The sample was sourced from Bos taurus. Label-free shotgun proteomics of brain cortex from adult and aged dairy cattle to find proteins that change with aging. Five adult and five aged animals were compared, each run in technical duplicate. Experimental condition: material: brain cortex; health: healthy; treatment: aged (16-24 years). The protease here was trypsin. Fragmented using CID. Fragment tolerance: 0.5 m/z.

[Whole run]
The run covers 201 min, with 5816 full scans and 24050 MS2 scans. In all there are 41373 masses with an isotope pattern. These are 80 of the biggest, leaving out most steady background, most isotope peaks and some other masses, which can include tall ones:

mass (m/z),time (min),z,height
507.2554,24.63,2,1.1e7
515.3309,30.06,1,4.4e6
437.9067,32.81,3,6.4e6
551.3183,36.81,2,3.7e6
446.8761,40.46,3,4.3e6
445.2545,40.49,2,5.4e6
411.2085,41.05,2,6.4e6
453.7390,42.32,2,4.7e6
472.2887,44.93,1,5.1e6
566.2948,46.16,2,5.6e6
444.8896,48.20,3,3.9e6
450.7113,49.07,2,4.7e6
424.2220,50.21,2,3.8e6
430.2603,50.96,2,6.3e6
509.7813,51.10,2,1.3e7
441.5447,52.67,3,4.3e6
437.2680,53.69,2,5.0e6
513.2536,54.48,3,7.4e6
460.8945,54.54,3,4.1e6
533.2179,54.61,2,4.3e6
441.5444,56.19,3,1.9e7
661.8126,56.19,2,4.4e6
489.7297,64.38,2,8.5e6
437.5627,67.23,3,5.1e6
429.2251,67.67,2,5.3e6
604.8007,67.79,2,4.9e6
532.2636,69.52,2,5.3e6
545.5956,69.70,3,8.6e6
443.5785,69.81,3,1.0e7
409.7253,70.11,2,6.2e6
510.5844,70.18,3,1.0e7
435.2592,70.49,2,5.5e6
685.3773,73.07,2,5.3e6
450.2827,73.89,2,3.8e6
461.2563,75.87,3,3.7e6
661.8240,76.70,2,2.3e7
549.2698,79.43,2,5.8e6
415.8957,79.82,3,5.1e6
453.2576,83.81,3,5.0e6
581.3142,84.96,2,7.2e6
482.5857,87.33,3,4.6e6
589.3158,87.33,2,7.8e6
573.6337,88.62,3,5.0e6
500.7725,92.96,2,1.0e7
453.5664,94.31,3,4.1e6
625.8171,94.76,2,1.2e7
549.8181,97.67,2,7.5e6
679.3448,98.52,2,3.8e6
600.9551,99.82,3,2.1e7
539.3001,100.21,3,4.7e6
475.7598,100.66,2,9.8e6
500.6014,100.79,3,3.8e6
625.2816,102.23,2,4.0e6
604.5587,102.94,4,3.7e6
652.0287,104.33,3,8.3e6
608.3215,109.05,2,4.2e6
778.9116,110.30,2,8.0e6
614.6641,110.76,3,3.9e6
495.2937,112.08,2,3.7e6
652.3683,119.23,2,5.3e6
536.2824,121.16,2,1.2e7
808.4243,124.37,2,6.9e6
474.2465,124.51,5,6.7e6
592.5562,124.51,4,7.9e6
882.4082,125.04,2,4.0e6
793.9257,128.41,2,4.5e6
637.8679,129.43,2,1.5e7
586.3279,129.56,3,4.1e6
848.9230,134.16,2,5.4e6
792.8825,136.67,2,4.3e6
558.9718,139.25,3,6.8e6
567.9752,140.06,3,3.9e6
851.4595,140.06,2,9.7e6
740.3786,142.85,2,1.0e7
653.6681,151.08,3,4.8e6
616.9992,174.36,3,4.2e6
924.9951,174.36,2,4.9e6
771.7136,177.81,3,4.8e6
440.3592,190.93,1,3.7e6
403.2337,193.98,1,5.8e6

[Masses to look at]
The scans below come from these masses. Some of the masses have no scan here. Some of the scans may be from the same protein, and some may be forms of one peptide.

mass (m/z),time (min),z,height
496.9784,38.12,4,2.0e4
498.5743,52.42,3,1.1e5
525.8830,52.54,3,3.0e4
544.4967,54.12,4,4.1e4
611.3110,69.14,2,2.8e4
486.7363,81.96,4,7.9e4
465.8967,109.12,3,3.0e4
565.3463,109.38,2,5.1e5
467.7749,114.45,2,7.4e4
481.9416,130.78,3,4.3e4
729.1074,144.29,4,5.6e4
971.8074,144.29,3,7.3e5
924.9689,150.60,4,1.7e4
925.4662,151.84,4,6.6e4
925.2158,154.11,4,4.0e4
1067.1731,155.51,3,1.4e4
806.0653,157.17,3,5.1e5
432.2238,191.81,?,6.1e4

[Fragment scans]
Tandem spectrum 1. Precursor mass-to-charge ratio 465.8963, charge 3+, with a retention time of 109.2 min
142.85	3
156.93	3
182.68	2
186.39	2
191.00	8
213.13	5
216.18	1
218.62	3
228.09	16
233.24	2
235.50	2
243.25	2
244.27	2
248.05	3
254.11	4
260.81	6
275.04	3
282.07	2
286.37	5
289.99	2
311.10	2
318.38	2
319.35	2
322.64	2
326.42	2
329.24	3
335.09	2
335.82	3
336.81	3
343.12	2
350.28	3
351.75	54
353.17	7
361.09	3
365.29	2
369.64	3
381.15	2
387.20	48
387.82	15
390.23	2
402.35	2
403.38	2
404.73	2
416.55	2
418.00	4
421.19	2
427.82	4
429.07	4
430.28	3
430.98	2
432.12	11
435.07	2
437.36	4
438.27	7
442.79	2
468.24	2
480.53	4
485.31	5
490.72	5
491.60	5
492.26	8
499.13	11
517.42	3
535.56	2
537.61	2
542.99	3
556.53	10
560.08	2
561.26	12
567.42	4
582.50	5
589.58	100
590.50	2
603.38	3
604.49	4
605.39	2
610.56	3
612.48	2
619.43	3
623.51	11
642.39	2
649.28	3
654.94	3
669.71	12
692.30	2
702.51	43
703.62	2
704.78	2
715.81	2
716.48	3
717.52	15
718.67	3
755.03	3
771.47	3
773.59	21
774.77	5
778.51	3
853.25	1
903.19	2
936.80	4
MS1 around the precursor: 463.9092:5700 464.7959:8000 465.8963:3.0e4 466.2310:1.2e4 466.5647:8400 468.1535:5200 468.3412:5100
Proposed peptide: FASMHKAYSPEK (prob. 0.45)
Protein: Ras and Rab interactor 3 (RIN3, A0AAA9TJ68), if the peptide is right
Ions assigned: 351.75: b6 2+ | 387.20: b7 2+ | 437.36: b4 | 556.53: b5-H2O | 561.26: b10 2+ | 589.58: y10 2+ | 623.51: y5 | 702.51: b6 | 703.62: b6 M+1 | 773.59: b7 | 774.77: b7 M+1

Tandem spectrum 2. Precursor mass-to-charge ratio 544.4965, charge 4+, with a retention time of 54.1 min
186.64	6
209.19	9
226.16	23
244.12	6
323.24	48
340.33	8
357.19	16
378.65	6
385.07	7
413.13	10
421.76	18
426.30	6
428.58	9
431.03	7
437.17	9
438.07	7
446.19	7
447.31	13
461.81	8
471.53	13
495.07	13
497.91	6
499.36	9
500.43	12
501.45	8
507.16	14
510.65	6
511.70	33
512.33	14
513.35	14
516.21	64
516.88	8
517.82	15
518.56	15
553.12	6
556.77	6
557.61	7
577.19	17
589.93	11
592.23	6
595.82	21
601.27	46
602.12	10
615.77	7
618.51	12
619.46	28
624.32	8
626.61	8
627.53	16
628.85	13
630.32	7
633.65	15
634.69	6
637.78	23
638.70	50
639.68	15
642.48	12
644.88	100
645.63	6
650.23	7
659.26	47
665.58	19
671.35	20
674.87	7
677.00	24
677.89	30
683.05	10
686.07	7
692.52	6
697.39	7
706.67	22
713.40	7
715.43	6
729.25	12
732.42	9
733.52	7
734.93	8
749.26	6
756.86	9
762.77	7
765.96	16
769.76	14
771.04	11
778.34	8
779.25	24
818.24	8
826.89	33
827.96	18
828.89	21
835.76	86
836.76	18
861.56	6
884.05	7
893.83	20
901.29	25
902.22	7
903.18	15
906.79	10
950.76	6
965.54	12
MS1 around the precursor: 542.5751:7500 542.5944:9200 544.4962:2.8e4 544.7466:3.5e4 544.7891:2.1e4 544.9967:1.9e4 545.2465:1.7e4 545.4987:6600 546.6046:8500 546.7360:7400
Proposed peptide: DKMMNGSHYSYSENRVEK (prob. 0.99)
Protein: Parkinson disease protein 7 homolog (PARK7, Q5E946)
Ions assigned: 244.12: b2 | 323.24: y5 2+ | 637.78: y10 2+ | 644.88: y5 or y16 3+ | 677.00: b6 | 765.96: b13 2+ | 778.34: y13 2+ | 835.76: y14 2+

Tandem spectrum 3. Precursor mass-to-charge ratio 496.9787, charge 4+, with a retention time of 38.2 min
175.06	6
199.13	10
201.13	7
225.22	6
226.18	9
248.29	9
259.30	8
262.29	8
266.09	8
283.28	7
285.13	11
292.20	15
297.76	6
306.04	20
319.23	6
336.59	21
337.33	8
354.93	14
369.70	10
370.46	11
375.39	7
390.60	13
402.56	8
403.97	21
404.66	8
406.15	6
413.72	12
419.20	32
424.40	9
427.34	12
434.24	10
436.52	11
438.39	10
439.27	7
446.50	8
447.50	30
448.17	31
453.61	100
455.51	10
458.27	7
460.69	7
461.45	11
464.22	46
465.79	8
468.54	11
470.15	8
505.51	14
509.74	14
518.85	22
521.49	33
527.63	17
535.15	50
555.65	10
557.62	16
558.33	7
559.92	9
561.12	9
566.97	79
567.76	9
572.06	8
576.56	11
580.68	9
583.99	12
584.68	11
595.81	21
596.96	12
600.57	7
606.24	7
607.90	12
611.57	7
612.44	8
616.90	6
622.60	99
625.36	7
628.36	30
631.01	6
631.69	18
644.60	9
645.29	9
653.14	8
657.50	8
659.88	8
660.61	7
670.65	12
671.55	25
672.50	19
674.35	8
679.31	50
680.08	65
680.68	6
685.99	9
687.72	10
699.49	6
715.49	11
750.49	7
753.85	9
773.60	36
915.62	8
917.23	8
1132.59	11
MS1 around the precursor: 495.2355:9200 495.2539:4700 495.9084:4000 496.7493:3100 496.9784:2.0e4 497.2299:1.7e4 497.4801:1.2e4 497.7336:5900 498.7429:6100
Proposed peptide: HKYQAPQGC(cam)SGVHEC(cam)AR (prob. 0.99)
Protein: Pre-B-cell leukemia transcription factor-interacting protein 1 (PBXIP1, A6QLY7)
Ions assigned: 175.06: y1 | 248.29: b2-H2O | 266.09: b2 | 406.15: y3 | 427.34: b7 2+ | 453.61: y12 3+ | 458.27: y8 2+ | 535.15: y4 | 566.97: y10 2+ | 607.90: b11 2+ | 616.90: y16 3+ | 628.36: b5 | 631.01: y11 2+ | 657.50: b12 2+ | 679.31: y12 2+ | 1132.59: y10

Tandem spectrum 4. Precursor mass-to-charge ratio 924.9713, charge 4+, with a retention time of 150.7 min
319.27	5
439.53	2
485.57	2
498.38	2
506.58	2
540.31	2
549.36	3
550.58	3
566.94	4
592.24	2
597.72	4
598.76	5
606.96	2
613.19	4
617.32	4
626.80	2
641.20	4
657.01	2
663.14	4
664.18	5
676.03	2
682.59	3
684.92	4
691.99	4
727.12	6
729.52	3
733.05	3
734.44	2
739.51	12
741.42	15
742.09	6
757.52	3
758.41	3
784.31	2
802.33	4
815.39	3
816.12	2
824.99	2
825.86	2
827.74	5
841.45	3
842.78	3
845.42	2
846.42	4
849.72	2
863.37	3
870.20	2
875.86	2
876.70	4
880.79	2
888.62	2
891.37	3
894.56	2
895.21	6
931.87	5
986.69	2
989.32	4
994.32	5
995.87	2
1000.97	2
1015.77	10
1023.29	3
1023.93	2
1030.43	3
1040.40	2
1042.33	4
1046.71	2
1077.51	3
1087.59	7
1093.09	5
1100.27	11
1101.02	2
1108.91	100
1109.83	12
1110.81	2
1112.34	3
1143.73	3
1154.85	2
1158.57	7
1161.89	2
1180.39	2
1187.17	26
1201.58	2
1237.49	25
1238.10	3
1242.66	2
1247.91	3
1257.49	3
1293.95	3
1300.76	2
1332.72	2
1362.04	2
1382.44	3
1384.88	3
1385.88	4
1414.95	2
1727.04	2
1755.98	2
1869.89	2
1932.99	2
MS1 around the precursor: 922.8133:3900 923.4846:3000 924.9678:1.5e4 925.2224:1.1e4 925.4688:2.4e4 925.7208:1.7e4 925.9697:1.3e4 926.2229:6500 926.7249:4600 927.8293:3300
Proposed peptide: AIHIALDC(cam)C(cam)GLTGVPEQFLTDTC(cam)PPKNLIDSLK (prob. 0.90)
Protein: CD9 antigen (CD9, P30932)
Ions assigned: 691.99: b13 2+ | 734.44: b7 | 739.51: y19 3+ | 741.42: b14 2+ | 802.33: y7 | 1108.91: y19 2+ | 1237.49: y22 2+ | 1293.95: y23 2+ | 1385.88: y12

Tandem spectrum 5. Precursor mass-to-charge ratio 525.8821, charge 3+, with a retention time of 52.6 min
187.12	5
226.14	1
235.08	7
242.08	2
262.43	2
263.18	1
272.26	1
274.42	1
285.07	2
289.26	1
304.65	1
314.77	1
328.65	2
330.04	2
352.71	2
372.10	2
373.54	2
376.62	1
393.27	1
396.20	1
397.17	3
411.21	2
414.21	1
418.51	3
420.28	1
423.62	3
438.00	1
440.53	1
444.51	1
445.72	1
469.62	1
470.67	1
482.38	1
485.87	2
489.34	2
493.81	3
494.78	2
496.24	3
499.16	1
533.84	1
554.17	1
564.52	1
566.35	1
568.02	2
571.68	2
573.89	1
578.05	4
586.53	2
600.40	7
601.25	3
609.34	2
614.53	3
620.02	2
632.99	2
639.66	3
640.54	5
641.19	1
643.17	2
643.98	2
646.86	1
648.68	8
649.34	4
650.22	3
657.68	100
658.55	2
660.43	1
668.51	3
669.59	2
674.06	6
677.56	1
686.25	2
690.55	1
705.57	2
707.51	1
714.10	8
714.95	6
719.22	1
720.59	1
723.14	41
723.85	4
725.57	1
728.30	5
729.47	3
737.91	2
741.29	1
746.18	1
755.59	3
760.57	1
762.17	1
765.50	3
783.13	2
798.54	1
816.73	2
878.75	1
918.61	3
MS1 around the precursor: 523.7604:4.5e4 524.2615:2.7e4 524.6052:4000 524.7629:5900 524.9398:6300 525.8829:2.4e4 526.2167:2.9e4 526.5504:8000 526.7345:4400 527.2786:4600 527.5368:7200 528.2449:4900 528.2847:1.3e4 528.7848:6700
Proposed peptide: MMNGSHYSYSENR (prob. 0.99)
Protein: Parkinson disease protein 7 homolog (PARK7, Q5E946)
Ions assigned: 330.04: b6 2+ | 418.51: y3 | 600.40: y10 2+ | 648.68: y11-H2O 2+ | 657.68: y11 2+ | 668.51: y5 | 723.14: y12 2+ | 755.59: y6 | 918.61: y7

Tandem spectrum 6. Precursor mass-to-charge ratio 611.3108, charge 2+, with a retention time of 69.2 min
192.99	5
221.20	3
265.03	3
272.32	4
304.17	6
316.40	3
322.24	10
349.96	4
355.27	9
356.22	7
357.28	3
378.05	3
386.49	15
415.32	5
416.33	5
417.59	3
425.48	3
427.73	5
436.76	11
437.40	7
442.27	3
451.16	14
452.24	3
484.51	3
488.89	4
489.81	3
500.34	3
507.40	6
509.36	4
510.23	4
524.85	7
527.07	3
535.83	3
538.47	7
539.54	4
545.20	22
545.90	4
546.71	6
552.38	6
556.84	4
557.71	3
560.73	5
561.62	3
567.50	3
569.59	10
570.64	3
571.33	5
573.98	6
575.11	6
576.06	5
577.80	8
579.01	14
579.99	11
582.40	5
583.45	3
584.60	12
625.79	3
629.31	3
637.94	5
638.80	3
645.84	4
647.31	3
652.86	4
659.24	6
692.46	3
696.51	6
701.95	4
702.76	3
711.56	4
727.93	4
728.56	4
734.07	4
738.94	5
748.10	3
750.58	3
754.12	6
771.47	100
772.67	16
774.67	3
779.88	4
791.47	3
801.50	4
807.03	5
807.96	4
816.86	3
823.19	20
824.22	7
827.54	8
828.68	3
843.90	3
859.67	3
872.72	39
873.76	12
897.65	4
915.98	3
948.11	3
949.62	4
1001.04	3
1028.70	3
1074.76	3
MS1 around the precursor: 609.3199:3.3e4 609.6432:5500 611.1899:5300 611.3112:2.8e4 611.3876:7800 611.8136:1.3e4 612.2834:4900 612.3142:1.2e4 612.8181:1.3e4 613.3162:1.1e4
Proposed peptide: (ac)-SGYTPEEKLR (prob. 0.98)
Protein: NADH dehydrogenase [ubiquinone] 1 beta subcomplex subunit 6 (NDUFB6, Q02367)
Ions assigned: 322.24: a3 | 386.49: y6 2+ | 416.33: y3 | 436.76: y7 2+ | 451.16: b4 | 452.24: b4 M+1 | 545.20: y4 | 659.24: b6-H2O | 771.47: y6 | 872.72: y7 | 873.76: y7 M+1

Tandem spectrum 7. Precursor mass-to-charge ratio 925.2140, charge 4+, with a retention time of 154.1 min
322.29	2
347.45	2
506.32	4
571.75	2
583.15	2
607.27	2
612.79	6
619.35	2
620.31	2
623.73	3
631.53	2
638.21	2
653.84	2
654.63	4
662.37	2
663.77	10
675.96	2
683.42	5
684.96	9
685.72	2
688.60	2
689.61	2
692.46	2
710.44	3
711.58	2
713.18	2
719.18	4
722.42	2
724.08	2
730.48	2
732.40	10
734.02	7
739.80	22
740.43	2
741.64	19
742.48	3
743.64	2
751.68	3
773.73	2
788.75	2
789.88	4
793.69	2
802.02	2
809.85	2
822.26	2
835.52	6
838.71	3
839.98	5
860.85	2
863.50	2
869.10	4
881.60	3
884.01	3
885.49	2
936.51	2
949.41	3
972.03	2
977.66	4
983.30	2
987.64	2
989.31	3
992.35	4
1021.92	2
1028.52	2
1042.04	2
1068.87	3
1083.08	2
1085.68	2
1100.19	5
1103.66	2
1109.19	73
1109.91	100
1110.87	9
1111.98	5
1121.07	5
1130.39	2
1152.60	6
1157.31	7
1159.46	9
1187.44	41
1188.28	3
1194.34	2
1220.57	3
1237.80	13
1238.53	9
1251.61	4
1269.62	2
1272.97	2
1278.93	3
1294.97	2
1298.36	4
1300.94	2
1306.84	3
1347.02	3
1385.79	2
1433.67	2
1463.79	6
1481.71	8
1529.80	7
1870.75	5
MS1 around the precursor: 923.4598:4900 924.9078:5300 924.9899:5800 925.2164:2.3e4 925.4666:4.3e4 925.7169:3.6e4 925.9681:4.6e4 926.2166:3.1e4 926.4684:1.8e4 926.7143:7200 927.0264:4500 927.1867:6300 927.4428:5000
Against scan 4, this peptide measures about 0.97 Da heavier. Recurring here: that scan's b14 2+, y19 2+, y19 3+ and y22 2+.
Proposed peptide: AIHIALDC(cam)C(cam)GLTGVPEQFLTDTC(cam)PPKN(deam)LIDSLK (prob. 0.70) / AIHIALDC(cam)C(cam)GLTGVPEQ(deam)FLTDTC(cam)PPKNLIDSLK (prob. 0.20)
Same sequence; the site is what is uncertain.
Protein: CD9 antigen (CD9, P30932)
Ions assigned under the best match: 322.29: b3 | 506.32: b5 | 663.77: b12 2+ | 684.96: y12-H2O 2+ | 732.40: b14-H2O 2+ | 739.80: y19 3+ | 741.64: b14 2+ | 789.88: b15 2+ | 1109.19: y19 2+ | 1187.44: y21 2+ | 1237.80: y22 2+ | 1463.79: b14-H2O | 1481.71: b14

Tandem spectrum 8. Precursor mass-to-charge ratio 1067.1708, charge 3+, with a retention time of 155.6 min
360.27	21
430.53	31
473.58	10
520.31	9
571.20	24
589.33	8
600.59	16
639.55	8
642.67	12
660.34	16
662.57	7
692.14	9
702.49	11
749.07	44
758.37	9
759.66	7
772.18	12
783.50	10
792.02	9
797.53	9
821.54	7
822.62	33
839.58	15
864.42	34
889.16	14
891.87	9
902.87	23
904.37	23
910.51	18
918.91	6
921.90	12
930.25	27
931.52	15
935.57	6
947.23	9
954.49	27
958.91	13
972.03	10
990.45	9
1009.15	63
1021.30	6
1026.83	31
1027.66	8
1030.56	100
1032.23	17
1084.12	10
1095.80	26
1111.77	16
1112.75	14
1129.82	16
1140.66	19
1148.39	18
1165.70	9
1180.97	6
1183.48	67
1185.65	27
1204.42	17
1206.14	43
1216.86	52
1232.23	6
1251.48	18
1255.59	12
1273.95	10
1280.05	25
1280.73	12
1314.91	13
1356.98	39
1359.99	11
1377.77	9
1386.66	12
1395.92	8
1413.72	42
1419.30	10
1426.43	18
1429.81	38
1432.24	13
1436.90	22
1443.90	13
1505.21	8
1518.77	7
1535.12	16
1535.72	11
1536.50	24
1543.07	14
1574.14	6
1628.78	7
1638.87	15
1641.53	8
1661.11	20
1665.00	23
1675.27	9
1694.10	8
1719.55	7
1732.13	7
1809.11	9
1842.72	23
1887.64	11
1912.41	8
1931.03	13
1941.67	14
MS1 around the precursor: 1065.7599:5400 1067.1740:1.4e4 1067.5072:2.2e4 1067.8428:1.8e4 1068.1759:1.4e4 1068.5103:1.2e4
Proposed peptide: FMNC(cam)GQTC(cam)IAPDYVLC(cam)EPSLQDLIVQK (prob. 0.90)
Protein: Aldehyde dehydrogenase (ALDH3A2, A0A3Q1LV44)
Ions assigned: 600.59: y5 | 772.18: y13 2+ | 821.54: y14 2+ | 902.87: y15 2+ | 1009.15: y17 2+ | 1021.30: b17-H2O 2+ | 1030.56: b17 2+ | 1140.66: y10 | 1180.97: y20 2+ | 1183.48: b10 | 1280.73: b11 | 1356.98: b23 2+ | 1413.72: b24 2+ | 1429.81: y12

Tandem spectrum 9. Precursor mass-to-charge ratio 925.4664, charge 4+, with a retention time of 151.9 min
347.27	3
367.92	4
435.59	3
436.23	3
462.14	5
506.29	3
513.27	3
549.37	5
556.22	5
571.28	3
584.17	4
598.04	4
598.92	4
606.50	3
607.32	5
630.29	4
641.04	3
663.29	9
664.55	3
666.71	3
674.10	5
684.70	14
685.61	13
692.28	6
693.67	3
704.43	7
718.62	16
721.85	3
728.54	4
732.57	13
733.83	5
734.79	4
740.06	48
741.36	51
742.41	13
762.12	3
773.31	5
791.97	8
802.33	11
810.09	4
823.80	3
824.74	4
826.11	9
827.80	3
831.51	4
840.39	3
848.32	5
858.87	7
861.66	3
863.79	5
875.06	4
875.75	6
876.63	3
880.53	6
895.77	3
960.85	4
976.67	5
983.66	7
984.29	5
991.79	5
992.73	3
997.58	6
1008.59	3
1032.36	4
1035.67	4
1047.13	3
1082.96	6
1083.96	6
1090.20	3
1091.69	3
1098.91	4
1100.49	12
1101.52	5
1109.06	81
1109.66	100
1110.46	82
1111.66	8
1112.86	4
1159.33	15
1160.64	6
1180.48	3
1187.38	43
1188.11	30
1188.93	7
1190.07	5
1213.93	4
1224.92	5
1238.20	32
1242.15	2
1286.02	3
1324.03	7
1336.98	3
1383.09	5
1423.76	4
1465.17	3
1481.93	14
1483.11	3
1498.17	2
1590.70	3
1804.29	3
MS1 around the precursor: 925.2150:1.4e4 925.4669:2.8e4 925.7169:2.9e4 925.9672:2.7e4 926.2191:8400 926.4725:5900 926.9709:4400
Proposed peptide: AIHIALDC(cam)C(cam)GLTGVPEQFLTDTC(cam)PPKN(deam)LIDSLK selected as M+1 (prob. 0.85)
Protein: CD9 antigen (CD9, P30932)
Ions assigned: 347.27: y3 | 462.14: y4 | 506.29: b5 | 663.29: b12 2+ | 732.57: b14-H2O 2+ | 740.06: y19 3+ | 741.36: b14 2+ | 802.33: y14 2+ | 1100.49: y19-H2O 2+ or y19-NH3 2+ | 1109.06: y19 2+ | 1187.38: y21 2+ | 1481.93: b14 | 1483.11: b14 M+1

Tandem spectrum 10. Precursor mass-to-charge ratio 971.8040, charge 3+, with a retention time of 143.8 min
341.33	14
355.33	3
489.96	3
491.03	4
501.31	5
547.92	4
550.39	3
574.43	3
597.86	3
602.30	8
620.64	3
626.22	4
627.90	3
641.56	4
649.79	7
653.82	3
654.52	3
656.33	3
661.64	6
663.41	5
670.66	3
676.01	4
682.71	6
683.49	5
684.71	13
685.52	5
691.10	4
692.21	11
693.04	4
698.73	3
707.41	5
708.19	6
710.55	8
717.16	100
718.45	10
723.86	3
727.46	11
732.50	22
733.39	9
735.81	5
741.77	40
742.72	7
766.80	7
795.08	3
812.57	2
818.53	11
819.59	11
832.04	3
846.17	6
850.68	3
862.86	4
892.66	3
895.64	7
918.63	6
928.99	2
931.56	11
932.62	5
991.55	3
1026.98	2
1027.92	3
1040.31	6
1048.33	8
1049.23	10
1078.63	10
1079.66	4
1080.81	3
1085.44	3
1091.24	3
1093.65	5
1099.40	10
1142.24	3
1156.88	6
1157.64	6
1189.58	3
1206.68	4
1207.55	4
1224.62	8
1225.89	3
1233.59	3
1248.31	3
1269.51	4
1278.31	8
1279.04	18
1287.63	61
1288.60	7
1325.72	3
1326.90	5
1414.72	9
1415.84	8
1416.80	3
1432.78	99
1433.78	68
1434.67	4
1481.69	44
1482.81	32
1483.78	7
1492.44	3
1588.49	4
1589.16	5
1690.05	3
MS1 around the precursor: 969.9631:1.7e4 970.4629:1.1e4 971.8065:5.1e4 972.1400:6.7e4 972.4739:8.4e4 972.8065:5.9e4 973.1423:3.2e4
Relative to scan 4, the neutral mass is about 783.47 Da lighter. Recurring here: scan 4's b13 2+ and b14 2+. Shifted by that mass, divided by the ion's charge: that scan's y12 to 602.30 (y5 here), y19 2+ to 717.16 (y12 2+ here).
Proposed peptide: AIHIALDC(cam)C(cam)GLTGVPEQFLTDTC(cam)PPK (prob. 0.90)
Protein: CD9 antigen (CD9, P30932)
Ions assigned: 341.33: y3 | 501.31: y4 | 602.30: y5 | 663.41: b12 2+ | 692.21: b13 2+ | 717.16: y12 2+ | 732.50: b14-H2O 2+ | 741.77: b14 2+ | 795.08: y14 2+ | 818.53: y7 | 918.63: b17 2+ | 931.56: y8 | 932.62: y8 M+1 | 1048.33: b19 2+ | 1078.63: y9 | 1079.66: y9 M+1 | 1093.65: b10-H2O | 1099.40: b20 2+ | 1224.62: b11 | 1278.31: b23-H2O 2+ | 1325.72: b12 | 1414.72: y12-H2O | 1432.78: y12 | 1433.78: y12 M+1 | 1481.69: b14 | 1482.81: b14 M+1

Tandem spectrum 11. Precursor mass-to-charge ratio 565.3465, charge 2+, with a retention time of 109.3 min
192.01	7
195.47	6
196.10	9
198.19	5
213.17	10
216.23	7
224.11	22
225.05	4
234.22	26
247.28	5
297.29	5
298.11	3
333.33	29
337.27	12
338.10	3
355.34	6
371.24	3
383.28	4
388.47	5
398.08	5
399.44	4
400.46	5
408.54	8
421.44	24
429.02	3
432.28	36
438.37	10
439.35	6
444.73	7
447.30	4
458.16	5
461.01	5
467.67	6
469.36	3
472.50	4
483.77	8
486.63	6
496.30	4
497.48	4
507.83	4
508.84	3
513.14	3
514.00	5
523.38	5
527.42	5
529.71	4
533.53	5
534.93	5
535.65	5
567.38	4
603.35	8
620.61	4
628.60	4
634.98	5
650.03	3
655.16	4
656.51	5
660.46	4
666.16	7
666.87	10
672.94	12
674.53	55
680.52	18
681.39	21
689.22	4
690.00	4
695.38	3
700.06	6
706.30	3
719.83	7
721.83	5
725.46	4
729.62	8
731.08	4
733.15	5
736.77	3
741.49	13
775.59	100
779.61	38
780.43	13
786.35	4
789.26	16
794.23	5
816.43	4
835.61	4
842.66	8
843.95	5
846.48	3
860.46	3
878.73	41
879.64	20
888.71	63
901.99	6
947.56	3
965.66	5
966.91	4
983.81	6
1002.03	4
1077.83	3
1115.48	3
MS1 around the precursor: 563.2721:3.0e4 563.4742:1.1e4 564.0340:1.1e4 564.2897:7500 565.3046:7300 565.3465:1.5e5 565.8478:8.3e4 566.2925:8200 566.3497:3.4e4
Proposed peptide: QLITELVVSK (prob. 0.99)
Protein: Synapsin-2 (SYN2, A0AAA9SUQ0)
Ions assigned: 216.23: y2-H2O | 224.11: b2-H2O | 234.22: y2 | 333.33: y3 | 337.27: b3-H2O | 355.34: b3 | 432.28: y4 | 438.37: b4-H2O | 527.42: y5-H2O | 567.38: b5-H2O | 656.51: y6-H2O | 674.53: y6 | 680.52: b6-H2O | 681.39: b6-NH3 | 775.59: y7 | 779.61: b7-H2O | 780.43: b7-H2O M+1 | 878.73: b8-H2O | 888.71: y8 | 965.66: b9-H2O

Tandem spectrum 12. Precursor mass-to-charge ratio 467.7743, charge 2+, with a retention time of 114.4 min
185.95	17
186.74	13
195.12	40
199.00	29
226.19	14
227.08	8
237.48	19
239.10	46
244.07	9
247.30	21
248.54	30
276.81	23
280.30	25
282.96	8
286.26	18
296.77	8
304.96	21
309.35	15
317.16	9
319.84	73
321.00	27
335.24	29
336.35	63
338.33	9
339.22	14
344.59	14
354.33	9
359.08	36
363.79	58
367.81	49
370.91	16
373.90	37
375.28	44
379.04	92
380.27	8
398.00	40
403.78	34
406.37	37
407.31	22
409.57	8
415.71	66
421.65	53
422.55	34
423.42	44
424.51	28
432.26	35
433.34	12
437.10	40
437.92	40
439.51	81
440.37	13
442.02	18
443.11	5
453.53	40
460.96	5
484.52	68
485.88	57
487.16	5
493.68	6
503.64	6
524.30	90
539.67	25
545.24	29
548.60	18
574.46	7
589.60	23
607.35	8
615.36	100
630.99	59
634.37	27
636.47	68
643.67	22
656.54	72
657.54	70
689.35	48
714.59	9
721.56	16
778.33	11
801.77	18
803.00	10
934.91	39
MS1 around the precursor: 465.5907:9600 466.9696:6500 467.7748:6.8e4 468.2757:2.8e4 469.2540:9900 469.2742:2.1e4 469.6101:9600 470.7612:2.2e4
Proposed peptide: unknown

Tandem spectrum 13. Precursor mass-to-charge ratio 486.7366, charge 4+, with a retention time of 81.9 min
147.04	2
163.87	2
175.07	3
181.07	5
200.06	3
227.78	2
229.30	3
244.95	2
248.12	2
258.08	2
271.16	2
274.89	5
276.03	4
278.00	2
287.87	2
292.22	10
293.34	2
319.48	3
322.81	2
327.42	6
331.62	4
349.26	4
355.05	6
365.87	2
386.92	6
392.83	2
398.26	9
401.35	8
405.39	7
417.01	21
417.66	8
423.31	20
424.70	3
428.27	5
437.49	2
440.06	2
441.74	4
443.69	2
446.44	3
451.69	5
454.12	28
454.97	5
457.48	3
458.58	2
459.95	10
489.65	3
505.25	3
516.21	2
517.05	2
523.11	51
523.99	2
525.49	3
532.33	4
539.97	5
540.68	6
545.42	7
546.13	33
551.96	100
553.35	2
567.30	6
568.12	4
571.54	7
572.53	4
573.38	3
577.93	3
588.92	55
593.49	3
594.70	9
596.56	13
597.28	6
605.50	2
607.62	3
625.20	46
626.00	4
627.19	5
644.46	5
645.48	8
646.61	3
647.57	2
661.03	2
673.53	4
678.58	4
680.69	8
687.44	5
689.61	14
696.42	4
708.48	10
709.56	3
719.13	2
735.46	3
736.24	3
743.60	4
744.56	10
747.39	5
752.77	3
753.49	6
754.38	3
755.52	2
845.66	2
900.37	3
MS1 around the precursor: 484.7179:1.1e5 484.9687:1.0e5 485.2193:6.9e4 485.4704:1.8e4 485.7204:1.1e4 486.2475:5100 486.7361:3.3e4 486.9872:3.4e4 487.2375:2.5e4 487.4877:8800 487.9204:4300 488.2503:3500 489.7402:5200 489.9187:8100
Proposed peptide: YQC(cam)DEGFAQHHVAIIR (prob. 0.99)
Protein: Neurocan core protein (NCAN, F1N2Y8)
Ions assigned: 292.22: b2 | 398.26: y10 3+ | 401.35: y3 | 417.01: y11 3+ | 423.31: y7 2+ | 459.95: y12 3+ | 523.11: y9 2+ | 551.96: y14 3+ | 567.30: b4 | 571.54: y5 | 594.70: y15 3+ | 596.56: y10 2+ | 625.20: y11 2+ | 689.61: y12 2+ | 696.42: b5 | 708.48: y6 | 709.56: y6 M+1 | 845.66: y7 | 900.37: b7

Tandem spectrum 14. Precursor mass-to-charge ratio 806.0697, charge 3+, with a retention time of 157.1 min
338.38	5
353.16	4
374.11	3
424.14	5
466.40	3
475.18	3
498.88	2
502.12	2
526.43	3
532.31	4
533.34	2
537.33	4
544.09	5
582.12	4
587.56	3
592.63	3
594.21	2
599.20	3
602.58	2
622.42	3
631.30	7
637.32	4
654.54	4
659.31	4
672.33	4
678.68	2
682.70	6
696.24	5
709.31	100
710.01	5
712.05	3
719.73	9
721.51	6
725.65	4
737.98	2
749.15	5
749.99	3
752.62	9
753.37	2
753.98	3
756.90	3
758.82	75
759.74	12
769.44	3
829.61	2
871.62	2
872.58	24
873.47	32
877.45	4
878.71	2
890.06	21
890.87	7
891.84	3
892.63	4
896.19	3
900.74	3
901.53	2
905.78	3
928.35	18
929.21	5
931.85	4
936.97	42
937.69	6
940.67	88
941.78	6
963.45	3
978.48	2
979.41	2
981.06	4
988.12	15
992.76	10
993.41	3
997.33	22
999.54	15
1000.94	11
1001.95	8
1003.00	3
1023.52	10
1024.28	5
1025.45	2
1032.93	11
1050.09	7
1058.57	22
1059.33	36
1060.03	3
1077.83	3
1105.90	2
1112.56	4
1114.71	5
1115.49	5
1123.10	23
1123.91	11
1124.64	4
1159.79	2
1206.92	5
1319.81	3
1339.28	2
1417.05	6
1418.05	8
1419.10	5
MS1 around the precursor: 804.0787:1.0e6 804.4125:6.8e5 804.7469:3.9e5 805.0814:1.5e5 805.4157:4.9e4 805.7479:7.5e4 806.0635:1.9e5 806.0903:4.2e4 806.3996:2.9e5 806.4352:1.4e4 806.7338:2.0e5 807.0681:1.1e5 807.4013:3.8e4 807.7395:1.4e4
Proposed peptide: GIEDEQDLVPLEVTGVVFHYR selected as M+1 (prob. 0.80)
Protein: Neurocan core protein (NCAN, F1N2Y8), if the peptide is right
Ions assigned: 475.18: y3 | 622.42: y4 | 672.33: b6 | 709.31: y12 2+ | 719.73: b13 2+ | 721.51: y5 | 758.82: y13 2+ | 872.58: y15 2+ | 877.45: y7 | 936.97: y16 2+ | 978.48: y8 | 999.54: b9 | 1000.94: y17 2+ | 1058.57: y18 2+ | 1123.10: y19 2+ | 1319.81: y11

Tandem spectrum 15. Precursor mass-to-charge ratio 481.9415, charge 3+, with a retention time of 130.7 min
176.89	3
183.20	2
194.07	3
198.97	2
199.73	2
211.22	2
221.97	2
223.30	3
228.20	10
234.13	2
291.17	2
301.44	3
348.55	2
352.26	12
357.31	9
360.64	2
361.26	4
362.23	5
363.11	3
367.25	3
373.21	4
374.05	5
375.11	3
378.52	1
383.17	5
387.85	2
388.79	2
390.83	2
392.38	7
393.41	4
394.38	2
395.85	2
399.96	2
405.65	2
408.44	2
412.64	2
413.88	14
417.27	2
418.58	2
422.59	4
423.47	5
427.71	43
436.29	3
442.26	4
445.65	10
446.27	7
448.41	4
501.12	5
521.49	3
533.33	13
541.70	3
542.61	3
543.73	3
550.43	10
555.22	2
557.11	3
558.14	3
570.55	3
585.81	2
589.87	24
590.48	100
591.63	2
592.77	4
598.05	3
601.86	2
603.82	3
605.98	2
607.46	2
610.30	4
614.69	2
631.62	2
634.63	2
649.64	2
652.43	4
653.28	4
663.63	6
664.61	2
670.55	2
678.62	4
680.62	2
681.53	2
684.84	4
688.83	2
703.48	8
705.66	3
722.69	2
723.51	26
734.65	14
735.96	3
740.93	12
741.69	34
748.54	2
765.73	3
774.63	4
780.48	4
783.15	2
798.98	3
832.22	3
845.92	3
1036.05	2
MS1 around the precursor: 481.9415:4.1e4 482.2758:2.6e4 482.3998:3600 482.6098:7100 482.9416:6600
Proposed peptide: EKDILAAIGADLSK (prob. 0.99)
Protein: Aldehyde dehydrogenase (ALDH3A2, A0A3Q1LV44)
Ions assigned: 234.13: y2 | 352.26: y7 2+ | 373.21: b3 | 387.85: y8 2+ | 427.71: b8 2+ | 533.33: y5 | 590.48: y6 | 591.63: y6 M+1 | 652.43: b6-H2O | 703.48: y7 | 723.51: b7-H2O | 741.69: b7 | 774.63: y8

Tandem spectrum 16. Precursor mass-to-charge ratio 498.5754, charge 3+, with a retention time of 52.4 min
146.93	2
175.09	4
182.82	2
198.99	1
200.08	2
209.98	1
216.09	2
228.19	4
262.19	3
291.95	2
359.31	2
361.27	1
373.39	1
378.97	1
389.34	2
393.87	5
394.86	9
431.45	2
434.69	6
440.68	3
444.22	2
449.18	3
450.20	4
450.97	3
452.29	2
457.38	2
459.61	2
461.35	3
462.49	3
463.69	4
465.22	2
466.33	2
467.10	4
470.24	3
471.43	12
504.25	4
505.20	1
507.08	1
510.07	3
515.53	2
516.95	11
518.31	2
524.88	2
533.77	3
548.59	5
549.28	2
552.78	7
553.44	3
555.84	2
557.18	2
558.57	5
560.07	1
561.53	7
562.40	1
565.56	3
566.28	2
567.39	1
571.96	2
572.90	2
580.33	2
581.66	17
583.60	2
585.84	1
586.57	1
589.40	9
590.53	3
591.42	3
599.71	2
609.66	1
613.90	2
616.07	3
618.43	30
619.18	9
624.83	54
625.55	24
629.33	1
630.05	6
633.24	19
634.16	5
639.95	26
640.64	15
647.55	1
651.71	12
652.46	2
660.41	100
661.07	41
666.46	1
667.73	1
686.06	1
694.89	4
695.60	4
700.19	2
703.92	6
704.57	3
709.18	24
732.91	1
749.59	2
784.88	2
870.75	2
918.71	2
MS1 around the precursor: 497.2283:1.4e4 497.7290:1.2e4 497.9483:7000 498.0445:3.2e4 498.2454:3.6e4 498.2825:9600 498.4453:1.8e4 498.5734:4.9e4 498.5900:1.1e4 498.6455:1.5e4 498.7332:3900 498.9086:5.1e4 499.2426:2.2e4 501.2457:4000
Proposed peptide: SSASEDEAKAETIR (prob. 0.99)
Protein: Synapsin-2 (SYN2, A0AAA9SUQ0)
Ions assigned: 394.86: y7 2+ | 516.95: y9 2+ | 518.31: y4 | 581.66: y10 2+ | 589.40: y5 | 590.53: y5 M+1 | 624.83: y11 2+ | 660.41: y12 2+ or b13 2+ | 703.92: y13 2+

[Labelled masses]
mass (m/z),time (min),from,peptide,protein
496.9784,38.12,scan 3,HKYQAPQGC(cam)SGVHEC(cam)AR,PBXIP1
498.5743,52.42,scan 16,SSASEDEAKAETIR,SYN2
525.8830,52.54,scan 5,MMNGSHYSYSENR,PARK7
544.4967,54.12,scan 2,DKMMNGSHYSYSENRVEK,PARK7
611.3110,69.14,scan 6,(ac)-SGYTPEEKLR,NDUFB6
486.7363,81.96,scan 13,YQC(cam)DEGFAQHHVAIIR,NCAN
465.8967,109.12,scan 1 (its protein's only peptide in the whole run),FASMHKAYSPEK (only a guess),"RIN3, if the peptide is right (rests on one peptide)"
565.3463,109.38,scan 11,QLITELVVSK,SYN2
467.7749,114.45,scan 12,no label,-
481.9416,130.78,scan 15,EKDILAAIGADLSK,ALDH3A2
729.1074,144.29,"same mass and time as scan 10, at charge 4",AIHIALDC(cam)C(cam)GLTGVPEQFLTDTC(cam)PPK,CD9
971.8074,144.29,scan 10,AIHIALDC(cam)C(cam)GLTGVPEQFLTDTC(cam)PPK,CD9
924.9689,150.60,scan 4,AIHIALDC(cam)C(cam)GLTGVPEQFLTDTC(cam)PPKNLIDSLK,CD9
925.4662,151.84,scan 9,AIHIALDC(cam)C(cam)GLTGVPEQFLTDTC(cam)PPKN(deam)LIDSLK selected as M+1,CD9
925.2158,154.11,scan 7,AIHIALDC(cam)C(cam)GLTGVPEQFLTDTC(cam)PPKN(deam)LIDSLK (site uncertain),CD9
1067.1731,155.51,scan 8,FMNC(cam)GQTC(cam)IAPDYVLC(cam)EPSLQDLIVQK,ALDH3A2
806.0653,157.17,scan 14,GIEDEQDLVPLEVTGVVFHYR selected as M+1 (uncertain),"NCAN, if the peptide is right"
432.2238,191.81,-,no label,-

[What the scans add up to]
- Scans 2 and 5: 2 peptides of Parkinson disease protein 7 homolog (PARK7, Q5E946). These scans cover residues 131-148 of its 189 residues.
- Scans 4, 7, 9 and 10: 2 peptides of CD9 antigen (CD9, P30932). These scans cover residues 143-175 of its 226 residues.
- Scans 8 and 15: 2 peptides of Aldehyde dehydrogenase (ALDH3A2, A0A3Q1LV44). These scans cover residues 38-51 and 234-260 of its 505 residues.
- Scans 11 and 16: 2 peptides of Synapsin-2 (SYN2, A0AAA9SUQ0). These scans cover residues 407-416 and 562-575 of its 587 residues.